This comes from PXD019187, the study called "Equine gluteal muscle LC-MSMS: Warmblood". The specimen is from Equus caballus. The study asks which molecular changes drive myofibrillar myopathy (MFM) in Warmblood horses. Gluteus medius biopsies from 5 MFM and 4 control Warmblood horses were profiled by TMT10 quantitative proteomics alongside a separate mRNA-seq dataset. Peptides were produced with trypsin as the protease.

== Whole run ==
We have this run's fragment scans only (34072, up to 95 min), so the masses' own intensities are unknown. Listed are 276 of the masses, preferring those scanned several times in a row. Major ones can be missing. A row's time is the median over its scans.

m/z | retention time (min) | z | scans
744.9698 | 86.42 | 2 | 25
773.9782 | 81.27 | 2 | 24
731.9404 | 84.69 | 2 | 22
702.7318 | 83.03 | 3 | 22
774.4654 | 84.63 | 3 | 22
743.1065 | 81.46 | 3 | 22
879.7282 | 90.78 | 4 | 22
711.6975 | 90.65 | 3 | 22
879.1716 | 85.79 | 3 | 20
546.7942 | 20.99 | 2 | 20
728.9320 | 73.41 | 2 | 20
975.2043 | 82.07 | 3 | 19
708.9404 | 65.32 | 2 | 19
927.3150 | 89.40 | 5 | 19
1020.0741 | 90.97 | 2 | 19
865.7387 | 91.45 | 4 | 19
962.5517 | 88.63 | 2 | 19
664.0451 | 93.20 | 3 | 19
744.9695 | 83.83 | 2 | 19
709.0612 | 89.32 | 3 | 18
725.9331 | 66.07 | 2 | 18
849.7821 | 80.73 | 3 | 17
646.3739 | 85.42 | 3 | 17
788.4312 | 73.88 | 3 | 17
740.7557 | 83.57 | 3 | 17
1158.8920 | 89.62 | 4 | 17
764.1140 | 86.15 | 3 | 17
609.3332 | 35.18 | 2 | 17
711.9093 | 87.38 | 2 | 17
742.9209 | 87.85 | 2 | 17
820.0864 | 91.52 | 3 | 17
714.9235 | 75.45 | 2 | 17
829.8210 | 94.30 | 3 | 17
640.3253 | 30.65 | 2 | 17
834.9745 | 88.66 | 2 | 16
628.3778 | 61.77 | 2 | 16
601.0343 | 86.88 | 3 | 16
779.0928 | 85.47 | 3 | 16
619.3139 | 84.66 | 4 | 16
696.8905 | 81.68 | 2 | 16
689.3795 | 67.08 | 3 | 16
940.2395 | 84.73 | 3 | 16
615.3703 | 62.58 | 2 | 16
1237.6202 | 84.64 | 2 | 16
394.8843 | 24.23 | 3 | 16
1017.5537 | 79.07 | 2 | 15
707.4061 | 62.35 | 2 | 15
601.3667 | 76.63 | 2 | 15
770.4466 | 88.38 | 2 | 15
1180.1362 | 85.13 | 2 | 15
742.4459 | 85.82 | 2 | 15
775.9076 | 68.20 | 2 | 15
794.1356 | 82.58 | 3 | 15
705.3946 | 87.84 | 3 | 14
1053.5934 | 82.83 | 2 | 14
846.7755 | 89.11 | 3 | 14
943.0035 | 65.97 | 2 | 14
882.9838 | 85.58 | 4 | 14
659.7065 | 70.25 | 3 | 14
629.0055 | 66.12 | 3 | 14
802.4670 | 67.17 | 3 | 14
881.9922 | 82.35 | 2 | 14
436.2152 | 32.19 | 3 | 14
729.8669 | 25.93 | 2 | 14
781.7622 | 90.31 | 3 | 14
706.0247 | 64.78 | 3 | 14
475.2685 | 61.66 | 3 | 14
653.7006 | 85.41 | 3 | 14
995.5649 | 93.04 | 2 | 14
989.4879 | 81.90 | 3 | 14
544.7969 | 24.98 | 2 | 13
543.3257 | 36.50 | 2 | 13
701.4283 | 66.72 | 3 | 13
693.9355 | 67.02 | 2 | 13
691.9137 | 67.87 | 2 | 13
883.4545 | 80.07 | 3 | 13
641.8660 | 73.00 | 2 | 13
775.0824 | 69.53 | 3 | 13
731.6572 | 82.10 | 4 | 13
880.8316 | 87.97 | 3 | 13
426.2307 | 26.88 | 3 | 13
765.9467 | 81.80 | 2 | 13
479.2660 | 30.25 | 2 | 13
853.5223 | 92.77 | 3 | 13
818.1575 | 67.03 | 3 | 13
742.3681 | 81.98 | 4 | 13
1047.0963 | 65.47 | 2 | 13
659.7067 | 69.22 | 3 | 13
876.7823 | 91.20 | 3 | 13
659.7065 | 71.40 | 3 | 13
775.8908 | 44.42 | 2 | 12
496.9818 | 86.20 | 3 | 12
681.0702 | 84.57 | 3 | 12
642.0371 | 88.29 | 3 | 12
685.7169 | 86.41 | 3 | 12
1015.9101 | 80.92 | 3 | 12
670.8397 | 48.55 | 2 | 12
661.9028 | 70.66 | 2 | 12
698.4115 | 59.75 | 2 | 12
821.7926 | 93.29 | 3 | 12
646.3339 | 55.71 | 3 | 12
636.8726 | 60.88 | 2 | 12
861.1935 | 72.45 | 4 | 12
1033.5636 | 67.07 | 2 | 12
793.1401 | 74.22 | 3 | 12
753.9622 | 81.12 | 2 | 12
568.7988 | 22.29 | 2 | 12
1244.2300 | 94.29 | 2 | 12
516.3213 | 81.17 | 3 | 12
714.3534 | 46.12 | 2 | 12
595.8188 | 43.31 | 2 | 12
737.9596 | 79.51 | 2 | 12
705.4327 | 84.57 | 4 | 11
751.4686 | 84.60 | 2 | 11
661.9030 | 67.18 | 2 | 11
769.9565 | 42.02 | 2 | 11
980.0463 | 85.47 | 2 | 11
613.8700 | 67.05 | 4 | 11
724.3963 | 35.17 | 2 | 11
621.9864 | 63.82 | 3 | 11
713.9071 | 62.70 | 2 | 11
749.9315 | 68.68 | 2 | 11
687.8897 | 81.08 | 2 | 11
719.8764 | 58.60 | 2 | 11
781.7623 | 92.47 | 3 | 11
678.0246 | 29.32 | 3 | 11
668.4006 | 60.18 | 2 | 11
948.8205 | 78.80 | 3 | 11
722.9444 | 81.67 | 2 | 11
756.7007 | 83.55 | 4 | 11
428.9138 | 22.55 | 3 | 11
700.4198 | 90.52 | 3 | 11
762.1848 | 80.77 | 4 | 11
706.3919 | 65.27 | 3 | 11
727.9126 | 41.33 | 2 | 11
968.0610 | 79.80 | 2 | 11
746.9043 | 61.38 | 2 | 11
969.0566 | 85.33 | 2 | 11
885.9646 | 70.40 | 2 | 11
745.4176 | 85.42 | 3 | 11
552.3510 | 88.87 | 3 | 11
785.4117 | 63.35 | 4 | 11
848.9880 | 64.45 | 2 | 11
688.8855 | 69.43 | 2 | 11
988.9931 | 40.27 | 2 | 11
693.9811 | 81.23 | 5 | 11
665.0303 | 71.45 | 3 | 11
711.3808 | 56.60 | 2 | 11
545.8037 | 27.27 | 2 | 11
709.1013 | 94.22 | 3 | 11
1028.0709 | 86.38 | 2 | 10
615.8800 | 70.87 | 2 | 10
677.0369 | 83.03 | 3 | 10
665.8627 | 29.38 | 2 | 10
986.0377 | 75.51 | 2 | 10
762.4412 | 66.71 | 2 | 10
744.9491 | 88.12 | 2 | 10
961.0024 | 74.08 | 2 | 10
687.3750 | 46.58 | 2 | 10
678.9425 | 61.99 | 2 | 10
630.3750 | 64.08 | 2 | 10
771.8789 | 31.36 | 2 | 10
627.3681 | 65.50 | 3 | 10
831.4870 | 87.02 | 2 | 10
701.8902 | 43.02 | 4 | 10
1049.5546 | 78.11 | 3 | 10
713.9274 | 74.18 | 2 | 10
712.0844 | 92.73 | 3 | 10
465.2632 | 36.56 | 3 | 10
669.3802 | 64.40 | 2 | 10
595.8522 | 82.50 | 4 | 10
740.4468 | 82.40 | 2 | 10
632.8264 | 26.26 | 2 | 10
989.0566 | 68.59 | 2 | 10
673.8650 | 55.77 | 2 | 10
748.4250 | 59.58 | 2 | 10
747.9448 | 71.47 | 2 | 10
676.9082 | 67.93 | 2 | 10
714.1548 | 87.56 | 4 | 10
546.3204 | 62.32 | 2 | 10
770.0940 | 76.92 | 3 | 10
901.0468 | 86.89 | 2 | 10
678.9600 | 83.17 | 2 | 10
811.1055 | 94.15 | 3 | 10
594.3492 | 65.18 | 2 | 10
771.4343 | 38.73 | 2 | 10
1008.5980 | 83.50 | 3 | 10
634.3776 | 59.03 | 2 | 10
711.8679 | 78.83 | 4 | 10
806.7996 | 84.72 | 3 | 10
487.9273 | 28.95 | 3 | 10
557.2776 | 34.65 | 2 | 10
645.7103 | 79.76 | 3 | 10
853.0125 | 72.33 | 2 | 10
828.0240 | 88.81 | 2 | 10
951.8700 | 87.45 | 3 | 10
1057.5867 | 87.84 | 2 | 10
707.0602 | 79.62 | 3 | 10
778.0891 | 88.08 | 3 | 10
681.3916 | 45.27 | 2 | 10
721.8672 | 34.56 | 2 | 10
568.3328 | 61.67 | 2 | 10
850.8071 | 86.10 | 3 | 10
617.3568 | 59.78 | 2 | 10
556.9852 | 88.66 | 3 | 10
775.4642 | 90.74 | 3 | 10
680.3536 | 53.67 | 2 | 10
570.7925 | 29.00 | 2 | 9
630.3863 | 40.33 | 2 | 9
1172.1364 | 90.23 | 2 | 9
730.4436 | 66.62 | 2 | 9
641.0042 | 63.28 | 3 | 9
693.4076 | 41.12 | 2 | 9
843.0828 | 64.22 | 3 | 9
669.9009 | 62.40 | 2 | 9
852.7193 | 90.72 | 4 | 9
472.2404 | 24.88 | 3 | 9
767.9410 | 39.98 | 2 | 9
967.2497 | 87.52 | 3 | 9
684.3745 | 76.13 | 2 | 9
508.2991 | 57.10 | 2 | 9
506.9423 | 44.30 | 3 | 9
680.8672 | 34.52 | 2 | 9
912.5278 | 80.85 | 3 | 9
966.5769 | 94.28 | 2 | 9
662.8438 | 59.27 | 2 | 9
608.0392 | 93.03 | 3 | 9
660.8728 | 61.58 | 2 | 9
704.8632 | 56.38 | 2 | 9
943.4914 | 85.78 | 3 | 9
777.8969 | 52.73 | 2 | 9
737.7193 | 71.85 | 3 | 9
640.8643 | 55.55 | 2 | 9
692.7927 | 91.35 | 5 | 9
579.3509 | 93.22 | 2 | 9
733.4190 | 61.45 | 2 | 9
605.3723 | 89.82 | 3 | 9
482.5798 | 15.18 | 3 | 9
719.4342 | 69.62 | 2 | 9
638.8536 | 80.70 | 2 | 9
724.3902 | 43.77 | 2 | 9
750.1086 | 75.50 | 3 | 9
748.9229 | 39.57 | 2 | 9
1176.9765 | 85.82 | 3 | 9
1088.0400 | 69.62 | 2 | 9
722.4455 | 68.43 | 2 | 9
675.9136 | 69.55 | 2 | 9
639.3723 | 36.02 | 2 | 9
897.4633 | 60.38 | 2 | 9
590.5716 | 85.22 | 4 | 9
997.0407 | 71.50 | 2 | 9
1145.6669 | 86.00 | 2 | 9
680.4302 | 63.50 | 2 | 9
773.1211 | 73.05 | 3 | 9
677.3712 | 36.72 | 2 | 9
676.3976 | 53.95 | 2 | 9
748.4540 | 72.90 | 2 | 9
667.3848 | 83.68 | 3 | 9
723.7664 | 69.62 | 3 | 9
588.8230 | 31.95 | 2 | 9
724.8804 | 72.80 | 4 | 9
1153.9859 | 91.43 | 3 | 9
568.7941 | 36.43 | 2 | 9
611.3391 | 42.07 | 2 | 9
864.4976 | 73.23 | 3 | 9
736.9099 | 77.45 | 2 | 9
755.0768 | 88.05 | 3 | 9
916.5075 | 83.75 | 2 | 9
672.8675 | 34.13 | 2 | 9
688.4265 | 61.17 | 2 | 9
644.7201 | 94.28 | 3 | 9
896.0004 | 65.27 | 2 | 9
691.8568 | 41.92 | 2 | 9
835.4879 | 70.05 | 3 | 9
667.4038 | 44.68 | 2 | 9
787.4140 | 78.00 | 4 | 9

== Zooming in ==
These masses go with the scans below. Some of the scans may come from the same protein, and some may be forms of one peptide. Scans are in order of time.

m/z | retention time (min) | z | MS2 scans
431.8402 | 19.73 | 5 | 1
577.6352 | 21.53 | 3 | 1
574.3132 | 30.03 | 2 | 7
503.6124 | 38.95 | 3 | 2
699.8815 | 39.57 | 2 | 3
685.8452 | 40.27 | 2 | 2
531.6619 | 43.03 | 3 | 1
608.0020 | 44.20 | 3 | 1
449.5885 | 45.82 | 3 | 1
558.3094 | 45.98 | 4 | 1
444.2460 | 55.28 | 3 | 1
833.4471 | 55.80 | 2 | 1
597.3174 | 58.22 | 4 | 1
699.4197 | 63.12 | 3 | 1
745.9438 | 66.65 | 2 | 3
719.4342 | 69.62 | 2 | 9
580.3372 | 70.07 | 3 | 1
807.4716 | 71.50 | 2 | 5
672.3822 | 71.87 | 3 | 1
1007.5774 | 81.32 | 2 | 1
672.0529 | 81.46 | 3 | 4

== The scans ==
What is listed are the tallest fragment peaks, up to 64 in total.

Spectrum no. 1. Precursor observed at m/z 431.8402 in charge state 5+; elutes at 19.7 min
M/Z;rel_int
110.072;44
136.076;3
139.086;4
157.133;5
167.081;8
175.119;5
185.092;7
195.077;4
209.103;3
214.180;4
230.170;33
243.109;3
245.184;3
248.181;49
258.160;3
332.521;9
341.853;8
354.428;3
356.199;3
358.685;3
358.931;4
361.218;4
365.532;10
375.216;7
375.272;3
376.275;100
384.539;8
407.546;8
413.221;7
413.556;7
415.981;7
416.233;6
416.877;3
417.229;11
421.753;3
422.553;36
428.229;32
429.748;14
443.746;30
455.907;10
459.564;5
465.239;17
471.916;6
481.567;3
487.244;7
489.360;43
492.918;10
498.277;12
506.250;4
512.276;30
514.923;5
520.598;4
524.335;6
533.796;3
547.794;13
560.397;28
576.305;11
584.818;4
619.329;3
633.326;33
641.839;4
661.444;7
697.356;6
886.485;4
Likeliest peptide: (tmt)-ERPHHHAGNQTTALK(tmt) [99%]
Labelled peaks: 376.275 -> y1+ | 110.072 -> immonium H | 489.360 -> y2+ | 422.553 -> b9+++ | 230.170 -> intact tag | 633.326 -> b9++ | 443.746 -> b5++ | 512.276 -> b6++ | 560.397 -> y3+ | 465.239 -> b10+++ | 547.794 -> b7++ | 576.305 -> b8++ | 365.532 -> b7+++ | 384.539 -> b8+++ | 341.853 -> b6+++ | 661.444 -> y4+ | 375.216 -> b4++ | 697.356 -> b10++ | 886.485 -> b5+ | 243.109 -> internal NQ | 258.160 -> b2++ | 209.103 -> internal HA | 245.184 -> y2++

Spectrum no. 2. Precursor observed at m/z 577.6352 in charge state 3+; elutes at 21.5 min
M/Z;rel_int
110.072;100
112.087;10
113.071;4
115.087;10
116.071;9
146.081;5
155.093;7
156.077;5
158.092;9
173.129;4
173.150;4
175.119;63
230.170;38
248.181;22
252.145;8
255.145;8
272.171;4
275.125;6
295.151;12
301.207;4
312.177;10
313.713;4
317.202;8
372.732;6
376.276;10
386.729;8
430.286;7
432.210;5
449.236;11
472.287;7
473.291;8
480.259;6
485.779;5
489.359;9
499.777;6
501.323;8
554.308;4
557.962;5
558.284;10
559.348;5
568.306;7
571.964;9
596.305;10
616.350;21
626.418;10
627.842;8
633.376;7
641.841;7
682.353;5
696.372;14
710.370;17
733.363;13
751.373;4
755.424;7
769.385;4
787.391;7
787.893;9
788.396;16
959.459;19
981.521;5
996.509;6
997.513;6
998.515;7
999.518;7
Likeliest peptide: (tmt)-SIADRPEHFHHR [99%]
Labelled peaks: 110.072 -> immonium H | 175.119 -> y1+ | 230.170 -> intact tag | 616.350 -> b4+ | 959.459 -> y7+ | 710.370 -> b10++ | 733.363 -> y5+ | 295.151 -> y2-NH3+ | 449.236 -> y3+ | 558.284 -> y8++ | 112.087 -> immonium R-NH3 | 312.177 -> y2+ | 596.305 -> y4+ | 158.092 -> y1-NH3+ | 571.964 -> precursor-NH3+++ | 386.729 -> b5++ | 501.323 -> b3+ | 317.202 -> b1+ | 430.286 -> b2+ | 568.306 -> b8++ | 641.841 -> b9++ | 755.424 -> b5-NH3+ | 275.125 -> internal HH | 499.777 -> b7++ | 981.521 -> b7-NH3+ | 432.210 -> y3-NH3+

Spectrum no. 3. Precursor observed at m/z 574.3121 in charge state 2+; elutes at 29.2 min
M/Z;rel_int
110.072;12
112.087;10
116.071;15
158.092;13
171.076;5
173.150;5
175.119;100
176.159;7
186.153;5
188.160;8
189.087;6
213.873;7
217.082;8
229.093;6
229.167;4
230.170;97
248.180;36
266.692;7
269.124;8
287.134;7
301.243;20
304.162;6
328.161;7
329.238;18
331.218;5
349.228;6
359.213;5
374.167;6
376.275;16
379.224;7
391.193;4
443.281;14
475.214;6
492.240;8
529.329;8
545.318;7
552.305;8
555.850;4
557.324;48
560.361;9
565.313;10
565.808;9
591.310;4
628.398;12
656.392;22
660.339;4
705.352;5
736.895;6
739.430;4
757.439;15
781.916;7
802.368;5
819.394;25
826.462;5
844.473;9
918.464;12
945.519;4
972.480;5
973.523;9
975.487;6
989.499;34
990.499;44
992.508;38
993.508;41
Likeliest peptide: (tmt)-VNNVTSER [99%]
Labelled peaks: 175.119 -> y1+ | 230.170 -> intact tag | 557.324 -> b3+ | 819.394 -> y7+ | 656.392 -> b4+ | 301.243 -> a1+ | 329.238 -> b1+ | 757.439 -> b5+ | 443.281 -> b2+ | 158.092 -> y1-NH3+ | 628.398 -> a4+ | 112.087 -> immonium R-NH3 | 565.313 -> precursor-H2O++ | 973.523 -> b7+ | 565.808 -> precursor-NH3++ | 844.473 -> b6+ | 492.240 -> y4+ | 529.329 -> a3+ | 217.082 -> internal SE | 287.134 -> y2-NH3+ | 328.161 -> internal NNV | 189.087 -> internal TS | 229.093 -> internal NN | 374.167 -> y3-NH3+ | 475.214 -> y4-NH3+ | 304.162 -> y2+ | 705.352 -> y6+ | 826.462 -> b6-H2O+ | 171.076 -> internal TS-H2O | 802.368 -> y7-NH3+ | 945.519 -> a7+ | 591.310 -> y5+ | 391.193 -> y3+ | 739.430 -> b5-H2O+

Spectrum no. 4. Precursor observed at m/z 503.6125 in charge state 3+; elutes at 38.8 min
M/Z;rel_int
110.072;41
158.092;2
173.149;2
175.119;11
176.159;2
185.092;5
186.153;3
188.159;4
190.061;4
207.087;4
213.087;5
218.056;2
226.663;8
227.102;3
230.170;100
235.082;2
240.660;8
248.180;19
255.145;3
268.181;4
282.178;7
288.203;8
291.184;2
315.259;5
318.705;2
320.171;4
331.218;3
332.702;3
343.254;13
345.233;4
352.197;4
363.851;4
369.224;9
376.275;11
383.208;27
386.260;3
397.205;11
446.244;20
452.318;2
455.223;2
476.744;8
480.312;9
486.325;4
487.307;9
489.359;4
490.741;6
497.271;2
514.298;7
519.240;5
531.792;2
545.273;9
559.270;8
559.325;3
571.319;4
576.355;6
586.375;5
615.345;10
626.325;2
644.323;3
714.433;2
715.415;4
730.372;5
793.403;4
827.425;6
Likeliest peptide: (tmt)-IHTTPDTPEIR [99%]
Labelled peaks: 230.170 -> intact tag | 110.072 -> immonium H | 343.254 -> b1+ | 175.119 -> y1+ | 615.345 -> y5+ | 480.312 -> b2+ | 288.203 -> y2+ | 240.660 -> b2++ | 282.178 -> b3-H2O++ | 514.298 -> y4+ | 827.425 -> y7+ | 315.259 -> a1+ | 730.372 -> y6+ | 332.702 -> b4-H2O++ | 291.184 -> b3++ | 497.271 -> y4-NH3+ | 158.092 -> y1-NH3+ | 452.318 -> a2+

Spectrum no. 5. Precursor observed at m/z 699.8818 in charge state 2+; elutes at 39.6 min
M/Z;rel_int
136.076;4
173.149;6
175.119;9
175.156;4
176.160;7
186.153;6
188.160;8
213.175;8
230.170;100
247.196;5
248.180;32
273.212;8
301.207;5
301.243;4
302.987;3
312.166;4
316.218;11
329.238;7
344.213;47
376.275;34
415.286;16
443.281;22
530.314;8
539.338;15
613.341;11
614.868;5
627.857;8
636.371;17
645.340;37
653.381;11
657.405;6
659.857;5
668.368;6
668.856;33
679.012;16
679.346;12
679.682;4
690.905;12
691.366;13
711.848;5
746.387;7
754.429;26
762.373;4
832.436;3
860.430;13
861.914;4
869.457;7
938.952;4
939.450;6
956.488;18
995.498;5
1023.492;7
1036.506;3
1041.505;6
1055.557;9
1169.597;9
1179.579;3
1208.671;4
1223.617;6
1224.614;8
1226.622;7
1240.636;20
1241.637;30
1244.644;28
Likeliest peptide: (tmt)-NVSDTNYK(tmt) [99%]
Labelled peaks: 230.170 -> intact tag | 344.213 -> b1+ | 645.340 -> b4+ | 376.275 -> y1+ | 754.429 -> y4+ | 443.281 -> b2+ | 956.488 -> y6+ | 415.286 -> a2+ | 539.338 -> y2+ | 691.366 -> precursor-NH3++ | 860.430 -> b6+ | 653.381 -> y3+ | 316.218 -> a1+ | 1055.557 -> y7+ | 530.314 -> b3+ | 746.387 -> b5+ | 869.457 -> y5+ | 1023.492 -> b7+ | 995.498 -> a7+ | 136.076 -> immonium Y | 832.436 -> a6+

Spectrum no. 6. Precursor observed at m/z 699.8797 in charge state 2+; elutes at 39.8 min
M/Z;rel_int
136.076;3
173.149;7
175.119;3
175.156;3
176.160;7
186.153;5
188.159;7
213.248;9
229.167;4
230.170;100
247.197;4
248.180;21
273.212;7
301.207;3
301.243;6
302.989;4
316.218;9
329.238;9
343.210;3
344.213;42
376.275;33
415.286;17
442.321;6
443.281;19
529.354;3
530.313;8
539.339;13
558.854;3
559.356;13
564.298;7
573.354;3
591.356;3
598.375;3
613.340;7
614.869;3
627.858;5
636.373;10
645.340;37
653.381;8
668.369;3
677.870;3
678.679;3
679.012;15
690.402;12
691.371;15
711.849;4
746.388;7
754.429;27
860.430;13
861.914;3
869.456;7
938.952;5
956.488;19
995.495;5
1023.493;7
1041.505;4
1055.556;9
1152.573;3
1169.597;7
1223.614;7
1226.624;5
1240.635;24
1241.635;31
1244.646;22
Same precursor as scan 5 and at about the same time. Shared peaks include scan 5's b7+, y1+, y2+, y3+, y4+, y5+, y6+ and y7+.
Likeliest peptide: (tmt)-NVSDTNYK(tmt) [99%]
Labelled peaks: 230.170 -> intact tag | 344.213 -> b1+ | 645.340 -> b4+ | 376.275 -> y1+ | 754.429 -> y4+ | 956.488 -> y6+ | 443.281 -> b2+ | 415.286 -> a2+ | 691.371 -> precursor-NH3++ | 860.430 -> b6+ | 539.339 -> y2+ | 316.218 -> a1+ | 1055.556 -> y7+ | 530.313 -> b3+ | 653.381 -> y3+ | 746.388 -> b5+ | 869.456 -> y5+ | 1023.493 -> b7+ | 995.495 -> a7+ | 136.076 -> immonium Y

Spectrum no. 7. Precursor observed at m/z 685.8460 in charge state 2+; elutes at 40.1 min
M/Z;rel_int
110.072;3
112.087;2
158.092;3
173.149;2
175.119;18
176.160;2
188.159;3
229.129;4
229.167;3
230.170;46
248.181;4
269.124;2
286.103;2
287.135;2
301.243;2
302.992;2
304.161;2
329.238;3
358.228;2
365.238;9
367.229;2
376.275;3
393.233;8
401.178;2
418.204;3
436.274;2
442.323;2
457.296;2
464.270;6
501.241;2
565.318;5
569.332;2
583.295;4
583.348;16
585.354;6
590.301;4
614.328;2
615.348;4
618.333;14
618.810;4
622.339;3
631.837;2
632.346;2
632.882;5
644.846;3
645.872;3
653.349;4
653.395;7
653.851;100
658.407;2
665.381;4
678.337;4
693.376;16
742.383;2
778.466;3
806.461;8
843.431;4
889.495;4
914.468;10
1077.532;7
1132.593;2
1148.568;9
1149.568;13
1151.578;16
Likeliest peptide: (tmt)-YATQLM(ox)NER [99%]
Labelled peaks: 653.851 -> precursor-CH4SO++ | 230.170 -> intact tag | 175.119 -> y1+ | 693.376 -> b4+ | 914.468 -> y8-CH4SO+ | 365.238 -> a1+ | 393.233 -> b1+ | 806.461 -> b5+ | 464.270 -> b2+ | 565.318 -> b3+ | 843.431 -> y7-CH4SO+ | 665.381 -> a4+ | 889.495 -> b6-CH4SO+ | 778.466 -> a5+ | 418.204 -> y3+ | 158.092 -> y1-NH3+ | 501.241 -> y4-CH4SO+ | 742.383 -> y6-CH4SO+ | 287.135 -> y2-NH3+ | 401.178 -> y3-NH3+ | 112.087 -> immonium R-NH3 | 304.161 -> y2+ | 614.328 -> y5-CH4SO+ | 436.274 -> a2+

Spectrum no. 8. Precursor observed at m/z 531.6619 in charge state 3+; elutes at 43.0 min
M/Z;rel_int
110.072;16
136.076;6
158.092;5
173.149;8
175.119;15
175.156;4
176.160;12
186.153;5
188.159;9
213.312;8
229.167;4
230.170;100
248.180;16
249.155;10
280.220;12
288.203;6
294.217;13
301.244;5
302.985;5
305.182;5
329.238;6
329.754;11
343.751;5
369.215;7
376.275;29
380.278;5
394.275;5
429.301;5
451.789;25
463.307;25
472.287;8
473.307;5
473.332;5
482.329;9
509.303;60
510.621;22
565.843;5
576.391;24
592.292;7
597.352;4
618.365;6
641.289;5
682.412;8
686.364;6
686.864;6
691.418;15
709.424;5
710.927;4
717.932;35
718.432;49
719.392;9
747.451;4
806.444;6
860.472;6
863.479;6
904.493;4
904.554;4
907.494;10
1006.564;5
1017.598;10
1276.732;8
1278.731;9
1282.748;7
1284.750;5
Likeliest peptide: (tmt)-K(tmt)VTDDISK(tmt) [99%]
Labelled peaks: 230.170 -> intact tag | 509.303 -> b5++ | 376.275 -> y1+ | 451.789 -> b4++ | 463.307 -> y2+ | 576.391 -> y3+ | 691.418 -> y4+ | 294.217 -> b1++ | 907.494 -> y6+ | 1017.598 -> b5+ | 806.444 -> y5+ | 565.843 -> b6++ | 1006.564 -> y7+ | 343.751 -> b2++ | 394.275 -> b3++

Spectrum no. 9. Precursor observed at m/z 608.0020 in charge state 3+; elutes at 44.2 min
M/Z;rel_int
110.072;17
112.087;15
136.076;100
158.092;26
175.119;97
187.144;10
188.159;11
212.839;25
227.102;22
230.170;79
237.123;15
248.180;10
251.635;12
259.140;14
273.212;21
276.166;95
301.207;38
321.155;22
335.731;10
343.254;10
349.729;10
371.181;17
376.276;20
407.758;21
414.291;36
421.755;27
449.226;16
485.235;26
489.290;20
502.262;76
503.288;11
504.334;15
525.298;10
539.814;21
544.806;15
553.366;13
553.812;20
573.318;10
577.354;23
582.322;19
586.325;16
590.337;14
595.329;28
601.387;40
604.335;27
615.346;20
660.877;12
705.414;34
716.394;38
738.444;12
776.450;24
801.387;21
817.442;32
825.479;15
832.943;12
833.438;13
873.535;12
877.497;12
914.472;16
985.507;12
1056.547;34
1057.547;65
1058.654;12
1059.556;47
Likeliest peptide: (tmt)-RLAQGSYTTLPETR [99%]
Labelled peaks: 136.076 -> immonium Y | 175.119 -> y1+ | 276.166 -> y2+ | 230.170 -> intact tag | 502.262 -> y4+ | 716.394 -> y6+ | 817.442 -> y7+ | 595.329 -> b9-H2O++ | 421.755 -> b6++ | 604.335 -> b9++ | 158.092 -> y1-NH3+ | 485.235 -> y4-NH3+ | 227.102 -> internal PE | 615.346 -> y5+ | 553.812 -> b8++ | 825.479 -> b6-NH3+ | 544.806 -> b8-H2O++ | 112.087 -> immonium R-NH3 | 259.140 -> y2-NH3+ | 553.366 -> b3-NH3+ | 660.877 -> b10++ | 738.444 -> b5-NH3+ | 251.635 -> y4++ | 503.288 -> b7++ | 349.729 -> b4++

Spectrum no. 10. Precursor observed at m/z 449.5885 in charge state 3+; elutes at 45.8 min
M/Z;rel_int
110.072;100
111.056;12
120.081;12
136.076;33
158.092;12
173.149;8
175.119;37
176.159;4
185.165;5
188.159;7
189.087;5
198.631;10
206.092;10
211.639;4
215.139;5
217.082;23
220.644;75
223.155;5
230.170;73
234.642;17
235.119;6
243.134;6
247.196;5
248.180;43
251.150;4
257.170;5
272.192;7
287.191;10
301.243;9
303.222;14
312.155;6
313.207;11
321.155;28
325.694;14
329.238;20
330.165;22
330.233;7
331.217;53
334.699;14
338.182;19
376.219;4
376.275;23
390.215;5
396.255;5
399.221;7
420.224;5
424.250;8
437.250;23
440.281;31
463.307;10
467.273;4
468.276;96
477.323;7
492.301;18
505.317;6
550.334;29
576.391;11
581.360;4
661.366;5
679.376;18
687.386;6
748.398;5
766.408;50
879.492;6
Likeliest peptide: (tmt)-THLSELVYR [99%]
Labelled peaks: 110.072 -> immonium H | 468.276 -> b2+ | 230.170 -> intact tag | 331.217 -> b1+ | 766.408 -> y6+ | 175.119 -> y1+ | 136.076 -> immonium Y | 440.281 -> a2+ | 550.334 -> y4+ | 321.155 -> y2-NH3+ | 437.250 -> y3+ | 217.082 -> internal SE | 330.165 -> internal LSE | 338.182 -> y2+ | 679.376 -> y5+ | 234.642 -> b2++ | 334.699 -> b4++ | 303.222 -> a1+ | 325.694 -> b4-H2O++ | 158.092 -> y1-NH3+ | 399.221 -> b5++ | 243.134 -> internal EL | 312.155 -> internal LSE-H2O | 879.492 -> y7+ | 189.087 -> internal SE-CO | 420.224 -> y3-NH3+ | 748.398 -> y6-H2O+ | 390.215 -> b5-H2O++ | 215.139 -> internal EL-CO | 661.366 -> y5-H2O+ | 223.155 -> internal HL-CO | 581.360 -> b3+ | 251.150 -> internal HL

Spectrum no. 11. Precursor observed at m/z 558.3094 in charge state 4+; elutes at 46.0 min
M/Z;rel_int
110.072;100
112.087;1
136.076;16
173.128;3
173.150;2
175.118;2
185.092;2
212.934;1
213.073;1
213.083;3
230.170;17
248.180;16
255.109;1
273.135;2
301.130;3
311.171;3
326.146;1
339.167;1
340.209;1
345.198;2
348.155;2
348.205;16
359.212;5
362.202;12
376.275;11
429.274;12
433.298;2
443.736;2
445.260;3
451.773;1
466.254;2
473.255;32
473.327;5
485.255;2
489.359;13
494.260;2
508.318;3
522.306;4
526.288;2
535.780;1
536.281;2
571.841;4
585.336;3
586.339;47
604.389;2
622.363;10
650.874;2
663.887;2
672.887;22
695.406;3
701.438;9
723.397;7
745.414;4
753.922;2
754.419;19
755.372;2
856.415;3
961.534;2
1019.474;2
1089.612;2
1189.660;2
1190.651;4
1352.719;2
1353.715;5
Likeliest peptide: (tmt)-ENLHYTTVADRPDIK(tmt) [99%]
Labelled peaks: 110.072 -> immonium H | 586.339 -> b3+ | 473.255 -> b2+ | 672.887 -> y10++ | 754.419 -> y11++ | 230.170 -> intact tag | 136.076 -> immonium Y | 489.359 -> y2+ | 362.202 -> b4++ | 429.274 -> y5++ | 376.275 -> y1+ | 622.363 -> y9++ | 701.438 -> y4+ | 723.397 -> b4+ | 359.212 -> b1+ | 571.841 -> y8++ | 522.306 -> y7++ | 745.414 -> y11-H2O++ | 445.260 -> a2+ | 301.130 -> internal HY | 695.406 -> a4+ | 273.135 -> internal HY-CO | 604.389 -> y3+ | 494.260 -> b6++ | 443.736 -> b5++ | 663.887 -> y10-H2O++ | 536.281 -> b7-H2O++ isotope | 485.255 -> b6-H2O++ | 535.780 -> b7-H2O++ | 112.087 -> immonium R-NH3

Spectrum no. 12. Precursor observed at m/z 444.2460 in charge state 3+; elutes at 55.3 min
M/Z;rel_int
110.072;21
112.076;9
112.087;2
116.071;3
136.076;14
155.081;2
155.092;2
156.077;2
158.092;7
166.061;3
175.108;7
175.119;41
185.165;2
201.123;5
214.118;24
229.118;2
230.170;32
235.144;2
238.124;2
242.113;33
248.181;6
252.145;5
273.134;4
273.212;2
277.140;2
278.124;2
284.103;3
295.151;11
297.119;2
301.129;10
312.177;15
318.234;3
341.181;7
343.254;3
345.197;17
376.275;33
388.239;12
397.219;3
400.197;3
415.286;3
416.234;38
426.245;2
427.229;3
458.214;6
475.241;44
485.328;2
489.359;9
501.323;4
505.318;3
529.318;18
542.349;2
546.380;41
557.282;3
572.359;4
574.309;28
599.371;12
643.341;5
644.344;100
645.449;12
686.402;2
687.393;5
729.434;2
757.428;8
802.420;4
Likeliest peptide: (tmt)-DALDIVYHR [99%]
Labelled peaks: 644.344 -> b4+ | 475.241 -> y3+ | 175.119 -> y1+ | 416.234 -> b2+ | 230.170 -> intact tag | 574.309 -> y4+ | 110.072 -> immonium H | 529.318 -> b3+ | 345.197 -> b1+ | 312.177 -> y2+ | 136.076 -> immonium Y | 388.239 -> a2+ | 295.151 -> y2-NH3+ | 301.129 -> internal YH | 757.428 -> b5+ | 158.092 -> y1-NH3+ | 458.214 -> y3-NH3+ | 687.393 -> y5+ | 201.123 -> internal LD-CO | 501.323 -> a3+ | 802.420 -> y6+ | 273.134 -> internal YH-CO | 400.197 -> internal VYH | 557.282 -> y4-NH3+ | 238.124 -> y3++ | 112.087 -> immonium R-NH3 | 229.118 -> internal LD | 729.434 -> a5+

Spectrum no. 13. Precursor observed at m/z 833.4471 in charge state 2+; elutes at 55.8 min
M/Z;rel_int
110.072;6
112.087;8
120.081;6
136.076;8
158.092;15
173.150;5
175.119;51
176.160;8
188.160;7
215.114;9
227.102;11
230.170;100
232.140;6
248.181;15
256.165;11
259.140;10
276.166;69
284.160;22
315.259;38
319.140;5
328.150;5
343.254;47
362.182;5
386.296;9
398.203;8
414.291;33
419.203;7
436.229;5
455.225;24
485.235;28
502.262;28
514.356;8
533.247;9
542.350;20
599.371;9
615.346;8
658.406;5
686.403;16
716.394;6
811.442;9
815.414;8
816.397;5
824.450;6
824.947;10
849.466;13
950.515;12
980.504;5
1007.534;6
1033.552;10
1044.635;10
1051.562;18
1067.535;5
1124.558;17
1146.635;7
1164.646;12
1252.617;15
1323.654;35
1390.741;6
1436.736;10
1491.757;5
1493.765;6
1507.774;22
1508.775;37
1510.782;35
Against scan 9, the neutral mass is about 156.10 Da lighter. The peaks in common include scan 9's y1+, y2+, y4+, y5+ and y6+.
Likeliest peptide: (tmt)-LAQGSYTTLPETR [99%]
Labelled peaks: 230.170 -> intact tag | 276.166 -> y2+ | 175.119 -> y1+ | 343.254 -> b1+ | 315.259 -> a1+ | 1323.654 -> y12+ | 414.291 -> b2+ | 502.262 -> y4+ | 485.235 -> y4-NH3+ | 542.350 -> b3+ | 1051.562 -> b8+ | 1124.558 -> y10+ | 686.403 -> b5+ | 1252.617 -> y11+ | 158.092 -> y1-NH3+ | 849.466 -> b6+ | 950.515 -> b7+ | 1164.646 -> b9+ | 227.102 -> internal PE | 1033.552 -> b8-H2O+ | 259.140 -> y2-NH3+ | 824.947 -> precursor-NH3++ | 599.371 -> b4+ | 386.296 -> a2+ | 136.076 -> immonium Y | 615.346 -> y5+ | 112.087 -> immonium R-NH3 | 514.356 -> a3+ | 1146.635 -> b9-H2O+ | 716.394 -> y6+ | 1390.741 -> b11+ | 824.450 -> precursor-H2O++ | 1067.535 -> y9+ | 328.150 -> internal PET | 658.406 -> a5+ | 980.504 -> y8+

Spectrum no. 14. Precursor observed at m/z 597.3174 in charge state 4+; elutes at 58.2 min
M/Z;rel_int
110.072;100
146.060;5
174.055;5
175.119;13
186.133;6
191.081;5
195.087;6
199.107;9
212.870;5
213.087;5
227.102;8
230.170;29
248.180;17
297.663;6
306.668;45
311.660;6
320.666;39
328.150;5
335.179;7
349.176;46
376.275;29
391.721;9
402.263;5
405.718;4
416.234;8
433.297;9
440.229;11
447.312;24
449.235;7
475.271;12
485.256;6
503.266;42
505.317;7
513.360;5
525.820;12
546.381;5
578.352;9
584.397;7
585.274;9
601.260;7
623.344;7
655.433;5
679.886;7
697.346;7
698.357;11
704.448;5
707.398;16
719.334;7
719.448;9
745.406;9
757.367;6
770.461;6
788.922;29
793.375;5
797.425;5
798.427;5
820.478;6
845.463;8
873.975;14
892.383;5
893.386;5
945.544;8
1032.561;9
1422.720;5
Likeliest peptide: (tmt)-EGSHGLSMLGRPDIEMAK(tmt) [99%]
Labelled peaks: 110.072 -> immonium H | 349.176 -> b5++ | 503.266 -> b3+ | 320.666 -> b4++ | 788.922 -> y12++ | 376.275 -> y1+ | 230.170 -> intact tag | 447.312 -> y2+ | 707.398 -> y4+ | 873.975 -> y14++ | 475.271 -> a3+ | 440.229 -> b7-H2O++ | 745.406 -> y11++ | 1032.561 -> y7+ | 578.352 -> y3+ | 845.463 -> y13++ | 416.234 -> b2+ | 697.346 -> b5+ | 449.235 -> b7++ | 623.344 -> y9++ | 679.886 -> y10++ | 820.478 -> y5+ | 311.660 -> b4-H2O++ | 485.256 -> b3-H2O+ | 195.087 -> internal HG | 213.087 -> internal PD | 405.718 -> b6++

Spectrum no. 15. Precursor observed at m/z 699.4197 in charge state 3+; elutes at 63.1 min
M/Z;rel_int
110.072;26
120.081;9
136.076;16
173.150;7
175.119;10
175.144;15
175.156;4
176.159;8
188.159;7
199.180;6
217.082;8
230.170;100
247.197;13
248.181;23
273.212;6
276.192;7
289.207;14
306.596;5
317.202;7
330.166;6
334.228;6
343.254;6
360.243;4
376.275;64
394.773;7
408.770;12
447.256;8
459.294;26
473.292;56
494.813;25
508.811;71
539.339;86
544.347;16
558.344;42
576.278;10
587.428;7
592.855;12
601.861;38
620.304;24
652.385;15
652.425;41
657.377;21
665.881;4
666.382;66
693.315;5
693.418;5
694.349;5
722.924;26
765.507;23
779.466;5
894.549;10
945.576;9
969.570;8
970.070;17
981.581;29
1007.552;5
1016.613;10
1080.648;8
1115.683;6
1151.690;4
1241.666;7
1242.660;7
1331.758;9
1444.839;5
Likeliest peptide: (tmt)-K(tmt)TQEAVSELIYK(tmt) [99%]
Labelled peaks: 230.170 -> intact tag | 539.339 -> y2+ | 508.811 -> b5++ | 666.382 -> b8++ | 376.275 -> y1+ | 473.292 -> b4++ | 558.344 -> b6++ | 652.425 -> y3+ | 601.861 -> b7++ | 981.581 -> y6+ | 722.924 -> b9++ | 765.507 -> y4+ | 657.377 -> b8-H2O++ | 136.076 -> immonium Y | 408.770 -> b3++ | 592.855 -> b7-H2O++ | 1016.613 -> b5+ | 894.549 -> y5+ | 1331.758 -> b8+ | 945.576 -> b4+ | 217.082 -> internal SE | 1080.648 -> y7+ | 587.428 -> b1+ | 330.166 -> internal SEL | 1115.683 -> b6+ | 1444.839 -> b9+ | 693.418 -> precursor-H2O+++ | 779.466 -> b10++ | 1151.690 -> y8+

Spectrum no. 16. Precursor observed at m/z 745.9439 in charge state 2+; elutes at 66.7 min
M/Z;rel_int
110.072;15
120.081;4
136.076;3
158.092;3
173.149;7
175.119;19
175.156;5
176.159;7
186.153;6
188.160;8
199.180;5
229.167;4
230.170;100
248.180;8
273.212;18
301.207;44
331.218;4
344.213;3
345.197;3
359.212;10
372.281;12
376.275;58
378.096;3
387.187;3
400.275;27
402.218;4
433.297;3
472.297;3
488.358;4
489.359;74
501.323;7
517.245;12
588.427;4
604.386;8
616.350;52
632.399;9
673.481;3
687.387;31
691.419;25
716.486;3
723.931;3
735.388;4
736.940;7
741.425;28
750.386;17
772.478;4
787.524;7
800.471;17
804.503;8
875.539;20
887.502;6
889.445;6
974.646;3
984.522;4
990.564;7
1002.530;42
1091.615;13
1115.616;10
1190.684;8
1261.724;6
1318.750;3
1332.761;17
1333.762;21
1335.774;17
Likeliest peptide: (tmt)-AVTDAISDIK(tmt) [99%]
Labelled peaks: 230.170 -> intact tag | 489.359 -> y2+ | 376.275 -> y1+ | 616.350 -> b4+ | 301.207 -> b1+ | 1002.530 -> b8+ | 687.387 -> b5+ | 400.275 -> b2+ | 691.419 -> y4+ | 875.539 -> y6+ | 273.212 -> a1+ | 800.471 -> b6+ | 1091.615 -> y8+ | 372.281 -> a2+ | 1115.616 -> b9+ | 804.503 -> y5+ | 1190.684 -> y9+ | 604.386 -> y3+ | 501.323 -> b3+ | 736.940 -> precursor-H2O++ | 990.564 -> y7+ | 887.502 -> b7+ | 772.478 -> a6+ | 984.522 -> b8-H2O+ | 387.187 -> internal VTDA
Looks chimeric with: (tmt)-GDDLSTAILK(tmt) [z=2] - 402.218 -> b2+ | 517.245 -> b3+ | 673.481 -> y4+ | 889.445 -> b7+ | 974.646 -> y7+

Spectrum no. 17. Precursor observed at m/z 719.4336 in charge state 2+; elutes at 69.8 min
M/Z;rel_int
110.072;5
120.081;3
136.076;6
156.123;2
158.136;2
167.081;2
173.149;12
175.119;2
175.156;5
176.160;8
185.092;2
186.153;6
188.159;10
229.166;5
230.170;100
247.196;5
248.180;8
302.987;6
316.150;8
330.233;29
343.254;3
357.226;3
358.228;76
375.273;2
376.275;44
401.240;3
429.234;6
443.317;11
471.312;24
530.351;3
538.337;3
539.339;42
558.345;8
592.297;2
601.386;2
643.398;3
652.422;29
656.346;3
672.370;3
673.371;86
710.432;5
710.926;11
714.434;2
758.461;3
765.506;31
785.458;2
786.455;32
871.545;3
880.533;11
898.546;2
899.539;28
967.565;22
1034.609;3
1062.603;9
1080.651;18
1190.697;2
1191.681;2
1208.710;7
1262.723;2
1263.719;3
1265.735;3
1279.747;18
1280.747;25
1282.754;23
Likeliest peptide: (tmt)-QISDILYK(tmt) [99%]
Labelled peaks: 230.170 -> intact tag | 673.371 -> b4+ | 358.228 -> b1+ | 376.275 -> y1+ | 539.339 -> y2+ | 786.455 -> b5+ | 765.506 -> y4+ | 652.422 -> y3+ | 330.233 -> a1+ | 899.539 -> b6+ | 471.312 -> b2+ | 967.565 -> y6+ | 1080.651 -> y7+ | 443.317 -> a2+ | 880.533 -> y5+ | 710.926 -> precursor-NH3++ | 1062.603 -> b7+ | 558.345 -> b3+ | 316.150 -> internal ISD | 429.234 -> internal ISDI | 136.076 -> immonium Y | 710.432 -> precursor-H2O++ | 758.461 -> a5+ | 871.545 -> a6+ | 530.351 -> a3+ | 1034.609 -> a7+ | 656.346 -> b4-NH3+

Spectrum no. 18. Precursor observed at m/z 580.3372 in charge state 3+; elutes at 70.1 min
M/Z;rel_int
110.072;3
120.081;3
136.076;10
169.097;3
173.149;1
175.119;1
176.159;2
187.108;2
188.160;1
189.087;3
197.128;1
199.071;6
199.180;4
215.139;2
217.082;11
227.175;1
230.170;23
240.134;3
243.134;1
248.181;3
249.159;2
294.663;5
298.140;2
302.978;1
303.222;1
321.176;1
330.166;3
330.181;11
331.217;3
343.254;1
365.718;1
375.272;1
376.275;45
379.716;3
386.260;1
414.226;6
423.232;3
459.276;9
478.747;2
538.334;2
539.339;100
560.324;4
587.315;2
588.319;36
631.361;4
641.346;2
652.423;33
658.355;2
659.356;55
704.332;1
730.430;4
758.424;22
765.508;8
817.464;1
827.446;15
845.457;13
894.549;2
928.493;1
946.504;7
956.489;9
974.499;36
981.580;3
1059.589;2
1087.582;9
Against scan 15, this peptide measures about 357.25 Da lighter. The peaks in common include that scan's y1+, y2+, y3+, y4+, y5+ and y6+. Moved by the same mass: scan 15's b4+ to 588.319 (b3+ here), b5+ to 659.356 (b4+ here), b6+ to 758.424 (b5+ here), b8+ to 974.499 (b7+ here), b9+ to 1087.582 (b8+ here).
Likeliest peptide: (tmt)-TQEAVSELIYK(tmt) [99%]
Labelled peaks: 539.339 -> y2+ | 659.356 -> b4+ | 376.275 -> y1+ | 588.319 -> b3+ | 974.499 -> b7+ | 652.423 -> y3+ | 230.170 -> intact tag | 758.424 -> b5+ | 827.446 -> b6-H2O+ | 845.457 -> b6+ | 217.082 -> internal SE | 136.076 -> immonium Y | 956.489 -> b7-H2O+ | 459.276 -> b2+ | 1087.582 -> b8+ | 765.508 -> y4+ | 946.504 -> a7+ | 199.071 -> internal SE-H2O | 199.180 -> internal LI-CO | 730.430 -> a5+ | 631.361 -> a4+ | 560.324 -> a3+ | 330.166 -> internal SEL | 331.217 -> b1+ | 981.580 -> y6+ | 169.097 -> internal VS-H2O | 189.087 -> internal SE-CO | 641.346 -> b4-H2O+ | 187.108 -> internal VS | 894.549 -> y5+ | 215.139 -> internal EL-CO | 1059.589 -> a8+ | 243.134 -> internal EL | 303.222 -> a1+ | 227.175 -> internal LI | 817.464 -> a6+

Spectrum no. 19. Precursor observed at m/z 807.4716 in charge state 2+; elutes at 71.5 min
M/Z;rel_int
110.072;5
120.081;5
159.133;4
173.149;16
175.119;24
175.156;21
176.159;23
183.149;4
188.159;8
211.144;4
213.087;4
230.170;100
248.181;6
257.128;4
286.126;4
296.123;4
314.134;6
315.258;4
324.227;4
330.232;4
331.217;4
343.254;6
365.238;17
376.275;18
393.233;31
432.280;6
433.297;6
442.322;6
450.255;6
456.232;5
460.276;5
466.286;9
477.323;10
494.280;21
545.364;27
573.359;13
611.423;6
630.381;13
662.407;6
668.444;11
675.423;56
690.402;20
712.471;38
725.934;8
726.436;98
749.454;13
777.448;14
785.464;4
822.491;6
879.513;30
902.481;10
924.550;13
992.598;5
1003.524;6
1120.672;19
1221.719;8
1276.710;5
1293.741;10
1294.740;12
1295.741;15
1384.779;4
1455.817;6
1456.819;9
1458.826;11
Likeliest peptide: (tmt)-YTPVPDTPILIR [99%]
Labelled peaks: 230.170 -> intact tag | 712.471 -> y6+ | 393.233 -> b1+ | 175.119 -> y1+ | 494.280 -> b2+ | 690.402 -> b4+ | 1120.672 -> y10+ | 365.238 -> a1+ | 924.550 -> y8+ | 902.481 -> b6+ | 466.286 -> a2+ | 1221.719 -> y11+ | 662.407 -> a4+ | 1003.524 -> b7+ | 611.423 -> y5+ | 314.134 -> internal PDT | 324.227 -> internal PIL | 296.123 -> internal PDT-H2O

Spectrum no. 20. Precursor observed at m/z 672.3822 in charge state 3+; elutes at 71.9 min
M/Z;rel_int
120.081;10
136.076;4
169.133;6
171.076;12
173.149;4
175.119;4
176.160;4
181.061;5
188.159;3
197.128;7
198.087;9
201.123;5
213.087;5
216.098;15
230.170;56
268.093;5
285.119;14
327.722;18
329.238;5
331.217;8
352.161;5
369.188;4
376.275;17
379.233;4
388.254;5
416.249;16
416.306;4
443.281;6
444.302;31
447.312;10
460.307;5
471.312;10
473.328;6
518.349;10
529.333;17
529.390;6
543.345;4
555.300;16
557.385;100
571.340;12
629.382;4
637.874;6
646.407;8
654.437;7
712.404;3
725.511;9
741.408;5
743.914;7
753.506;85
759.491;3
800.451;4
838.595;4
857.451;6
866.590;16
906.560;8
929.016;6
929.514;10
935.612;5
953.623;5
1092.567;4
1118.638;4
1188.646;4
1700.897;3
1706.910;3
Likeliest peptide: (tmt)-WIPDRPDFIQAAK(tmt) [99%]
Labelled peaks: 230.170 -> intact tag | 376.275 -> y1+ | 529.333 -> b2+ | 416.249 -> b1+ | 555.300 -> b7++ | 120.081 -> immonium F | 518.349 -> y3+ | 447.312 -> y2+ | 646.407 -> y4+ | 906.560 -> y6+ | 743.914 -> y11++ | 637.874 -> y9++ | 388.254 -> a1+ | 741.408 -> b4+ | 1092.567 -> b7-NH3+ | 800.451 -> y12++ | 369.188 -> internal PDR | 1118.638 -> y8+ | 629.382 -> y4-NH3+ | 759.491 -> y5+

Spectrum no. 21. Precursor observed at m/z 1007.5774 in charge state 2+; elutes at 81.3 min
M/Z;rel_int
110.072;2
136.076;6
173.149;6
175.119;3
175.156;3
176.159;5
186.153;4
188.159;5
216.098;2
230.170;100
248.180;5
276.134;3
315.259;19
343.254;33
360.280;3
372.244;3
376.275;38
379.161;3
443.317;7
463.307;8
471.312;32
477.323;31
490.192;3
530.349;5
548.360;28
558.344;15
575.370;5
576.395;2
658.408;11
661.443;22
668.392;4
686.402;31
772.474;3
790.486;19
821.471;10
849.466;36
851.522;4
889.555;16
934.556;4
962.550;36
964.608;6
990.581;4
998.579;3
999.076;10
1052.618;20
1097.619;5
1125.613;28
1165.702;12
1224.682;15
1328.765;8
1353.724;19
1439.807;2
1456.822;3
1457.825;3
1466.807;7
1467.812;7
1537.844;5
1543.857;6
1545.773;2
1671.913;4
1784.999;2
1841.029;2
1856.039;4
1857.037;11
Likeliest peptide: (tmt)-LQSQYLYVELATK(tmt) [99%]
Labelled peaks: 230.170 -> intact tag | 376.275 -> y1+ | 962.550 -> b6+ | 849.466 -> b5+ | 343.254 -> b1+ | 471.312 -> b2+ | 477.323 -> y2+ | 686.402 -> b4+ | 1125.613 -> b7+ | 548.360 -> y3+ | 661.443 -> y4+ | 1052.618 -> y7+ | 315.259 -> a1+ | 790.486 -> y5+ | 1353.724 -> b9+ | 889.555 -> y6+ | 1224.682 -> b8+ | 558.344 -> b3+ | 1165.702 -> y8+ | 658.408 -> a4+ | 821.471 -> a5+ | 999.076 -> precursor-NH3++ | 1328.765 -> y9+ | 1467.812 -> b10+ isotope | 443.317 -> a2+ | 1466.807 -> b10+ | 136.076 -> immonium Y | 1543.857 -> y11+ | 1537.844 -> b11+ | 530.349 -> a3+ | 1097.619 -> a7+ | 1671.913 -> y12+ | 934.556 -> a6+ | 668.392 -> b4-H2O+ | 772.474 -> y5-H2O+ | 998.579 -> precursor-H2O++ | 379.161 -> internal SQY | 1457.825 -> y10+ isotope | 1456.822 -> y10+ | 216.098 -> internal QS | 1439.807 -> y10-NH3+

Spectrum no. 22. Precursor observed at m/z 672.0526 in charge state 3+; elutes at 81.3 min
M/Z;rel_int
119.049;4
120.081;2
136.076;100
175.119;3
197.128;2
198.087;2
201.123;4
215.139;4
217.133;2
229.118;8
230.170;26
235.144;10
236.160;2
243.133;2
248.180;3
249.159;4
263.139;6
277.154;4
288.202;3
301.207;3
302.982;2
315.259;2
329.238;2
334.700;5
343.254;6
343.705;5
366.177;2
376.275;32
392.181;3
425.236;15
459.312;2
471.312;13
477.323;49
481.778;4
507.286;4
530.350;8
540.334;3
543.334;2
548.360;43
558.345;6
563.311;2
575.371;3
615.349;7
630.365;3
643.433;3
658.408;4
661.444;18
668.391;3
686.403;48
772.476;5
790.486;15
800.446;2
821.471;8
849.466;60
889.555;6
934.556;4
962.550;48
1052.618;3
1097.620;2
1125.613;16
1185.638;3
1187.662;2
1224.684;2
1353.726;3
The same neutral mass as scan 21, in a different charge state and at about the same time. Shared peaks include that scan's b9+, y1+, y2+, y3+, y4+, y5+, y6+ and y7+.
Likeliest peptide: (tmt)-LQSQYLYVELATK(tmt) [99%]
Labelled peaks: 136.076 -> immonium Y | 849.466 -> b5+ | 477.323 -> y2+ | 686.403 -> b4+ | 962.550 -> b6+ | 548.360 -> y3+ | 376.275 -> y1+ | 230.170 -> intact tag | 661.444 -> y4+ | 1125.613 -> b7+ | 790.486 -> y5+ | 471.312 -> b2+ | 235.144 -> internal YV-CO | 530.350 -> a3+ | 821.471 -> a5+ | 229.118 -> internal VE | 558.345 -> b3+ | 263.139 -> internal YV | 343.254 -> b1+ | 889.555 -> y6+ | 772.476 -> y5-H2O+ | 658.408 -> a4+ | 934.556 -> a6+ | 215.139 -> internal EL-CO | 249.159 -> internal YL-CO | 277.154 -> internal YL | 201.123 -> internal VE-CO | 1052.618 -> y7+ | 1353.726 -> b9+ | 643.433 -> y4-H2O+ | 392.181 -> internal YVE | 668.391 -> b4-H2O+ | 540.334 -> b3-H2O+ | 459.312 -> y2-H2O+ | 1224.684 -> b8+ | 1097.620 -> a7+ | 243.133 -> internal EL | 315.259 -> a1+

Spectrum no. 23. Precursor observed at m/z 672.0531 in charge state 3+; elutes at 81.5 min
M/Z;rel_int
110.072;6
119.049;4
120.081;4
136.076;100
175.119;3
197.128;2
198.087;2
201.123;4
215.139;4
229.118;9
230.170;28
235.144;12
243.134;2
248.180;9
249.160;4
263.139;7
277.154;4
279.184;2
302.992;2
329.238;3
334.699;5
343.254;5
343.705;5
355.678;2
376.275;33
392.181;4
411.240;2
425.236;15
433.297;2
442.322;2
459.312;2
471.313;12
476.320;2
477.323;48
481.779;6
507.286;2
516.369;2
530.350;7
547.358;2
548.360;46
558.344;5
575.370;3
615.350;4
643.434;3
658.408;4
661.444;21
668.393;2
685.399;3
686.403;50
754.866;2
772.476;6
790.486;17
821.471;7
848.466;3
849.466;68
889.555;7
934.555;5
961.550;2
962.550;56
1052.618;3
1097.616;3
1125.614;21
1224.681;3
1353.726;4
The same precursor as scan 22 and at about the same time. Recurring here: scan 22's b9+, y1+, y2+, y3+, y4+, y5+, y6+ and y7+.
Likeliest peptide: (tmt)-LQSQYLYVELATK(tmt) [99%]
Labelled peaks: 136.076 -> immonium Y | 849.466 -> b5+ | 962.550 -> b6+ | 686.403 -> b4+ | 477.323 -> y2+ | 548.360 -> y3+ | 376.275 -> y1+ | 230.170 -> intact tag | 1125.614 -> b7+ | 661.444 -> y4+ | 790.486 -> y5+ | 471.313 -> b2+ | 235.144 -> internal YV-CO | 229.118 -> internal VE | 530.350 -> a3+ | 263.139 -> internal YV | 889.555 -> y6+ | 821.471 -> a5+ | 772.476 -> y5-H2O+ | 558.344 -> b3+ | 343.254 -> b1+ | 934.555 -> a6+ | 658.408 -> a4+ | 277.154 -> internal YL | 215.139 -> internal EL-CO | 1353.726 -> b9+ | 201.123 -> internal VE-CO | 249.160 -> internal YL-CO | 392.181 -> internal YVE | 1052.618 -> y7+ | 643.434 -> y4-H2O+ | 1097.616 -> a7+ | 1224.681 -> b8+ | 668.393 -> b4-H2O+ | 243.134 -> internal EL | 459.312 -> y2-H2O+

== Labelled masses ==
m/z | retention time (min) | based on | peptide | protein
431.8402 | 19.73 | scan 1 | (tmt)-ERPHHHAGNQTTALK(tmt) | NEB
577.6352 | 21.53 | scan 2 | (tmt)-SIADRPEHFHHR | NEB
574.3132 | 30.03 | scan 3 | (tmt)-VNNVTSER | NEB
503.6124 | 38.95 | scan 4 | (tmt)-IHTTPDTPEIR | NEB
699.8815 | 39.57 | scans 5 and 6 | (tmt)-NVSDTNYK(tmt) | NEB
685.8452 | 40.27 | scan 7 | (tmt)-YATQLM(ox)NER | NEB
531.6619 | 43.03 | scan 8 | (tmt)-K(tmt)VTDDISK(tmt) | NEB
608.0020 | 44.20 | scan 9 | (tmt)-RLAQGSYTTLPETR | NEB
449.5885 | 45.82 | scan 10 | (tmt)-THLSELVYR | NEB
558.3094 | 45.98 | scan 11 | (tmt)-ENLHYTTVADRPDIK(tmt) | NEB
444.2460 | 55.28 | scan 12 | (tmt)-DALDIVYHR | NEB
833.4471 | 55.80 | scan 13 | (tmt)-LAQGSYTTLPETR | NEB
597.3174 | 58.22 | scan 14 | (tmt)-EGSHGLSMLGRPDIEMAK(tmt) | NEB
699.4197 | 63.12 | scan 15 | (tmt)-K(tmt)TQEAVSELIYK(tmt) | NEB
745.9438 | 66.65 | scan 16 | (tmt)-AVTDAISDIK(tmt) | NEB
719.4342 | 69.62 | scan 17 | (tmt)-QISDILYK(tmt) | NEB
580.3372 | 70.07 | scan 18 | (tmt)-TQEAVSELIYK(tmt) | NEB
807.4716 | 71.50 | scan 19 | (tmt)-YTPVPDTPILIR | NEB
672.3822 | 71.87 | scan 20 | (tmt)-WIPDRPDFIQAAK(tmt) | NEB
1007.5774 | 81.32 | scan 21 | (tmt)-LQSQYLYVELATK(tmt) | NEB
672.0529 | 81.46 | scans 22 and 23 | (tmt)-LQSQYLYVELATK(tmt) | NEB

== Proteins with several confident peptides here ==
- Scans 1, 2, 3, 4, 5, 6, 7, 8, 9, 10, 11, 12, 13, 14, 15, 16, 17, 18, 19, 20, 21, 22 and 23: 20 peptides of Nebulin (NEB, F6U1P4). These scans cover residues 6224-6231, 6244-6254, 6258-6269, 6366-6374, 6402-6429, 6454-6465, 6494-6510, 6526-6547, 6608-6616, 6682-6689, 6772-6784, 6871-6884, 6895-6902, 6944-6958 and 6979-6996 of its 8067 residues.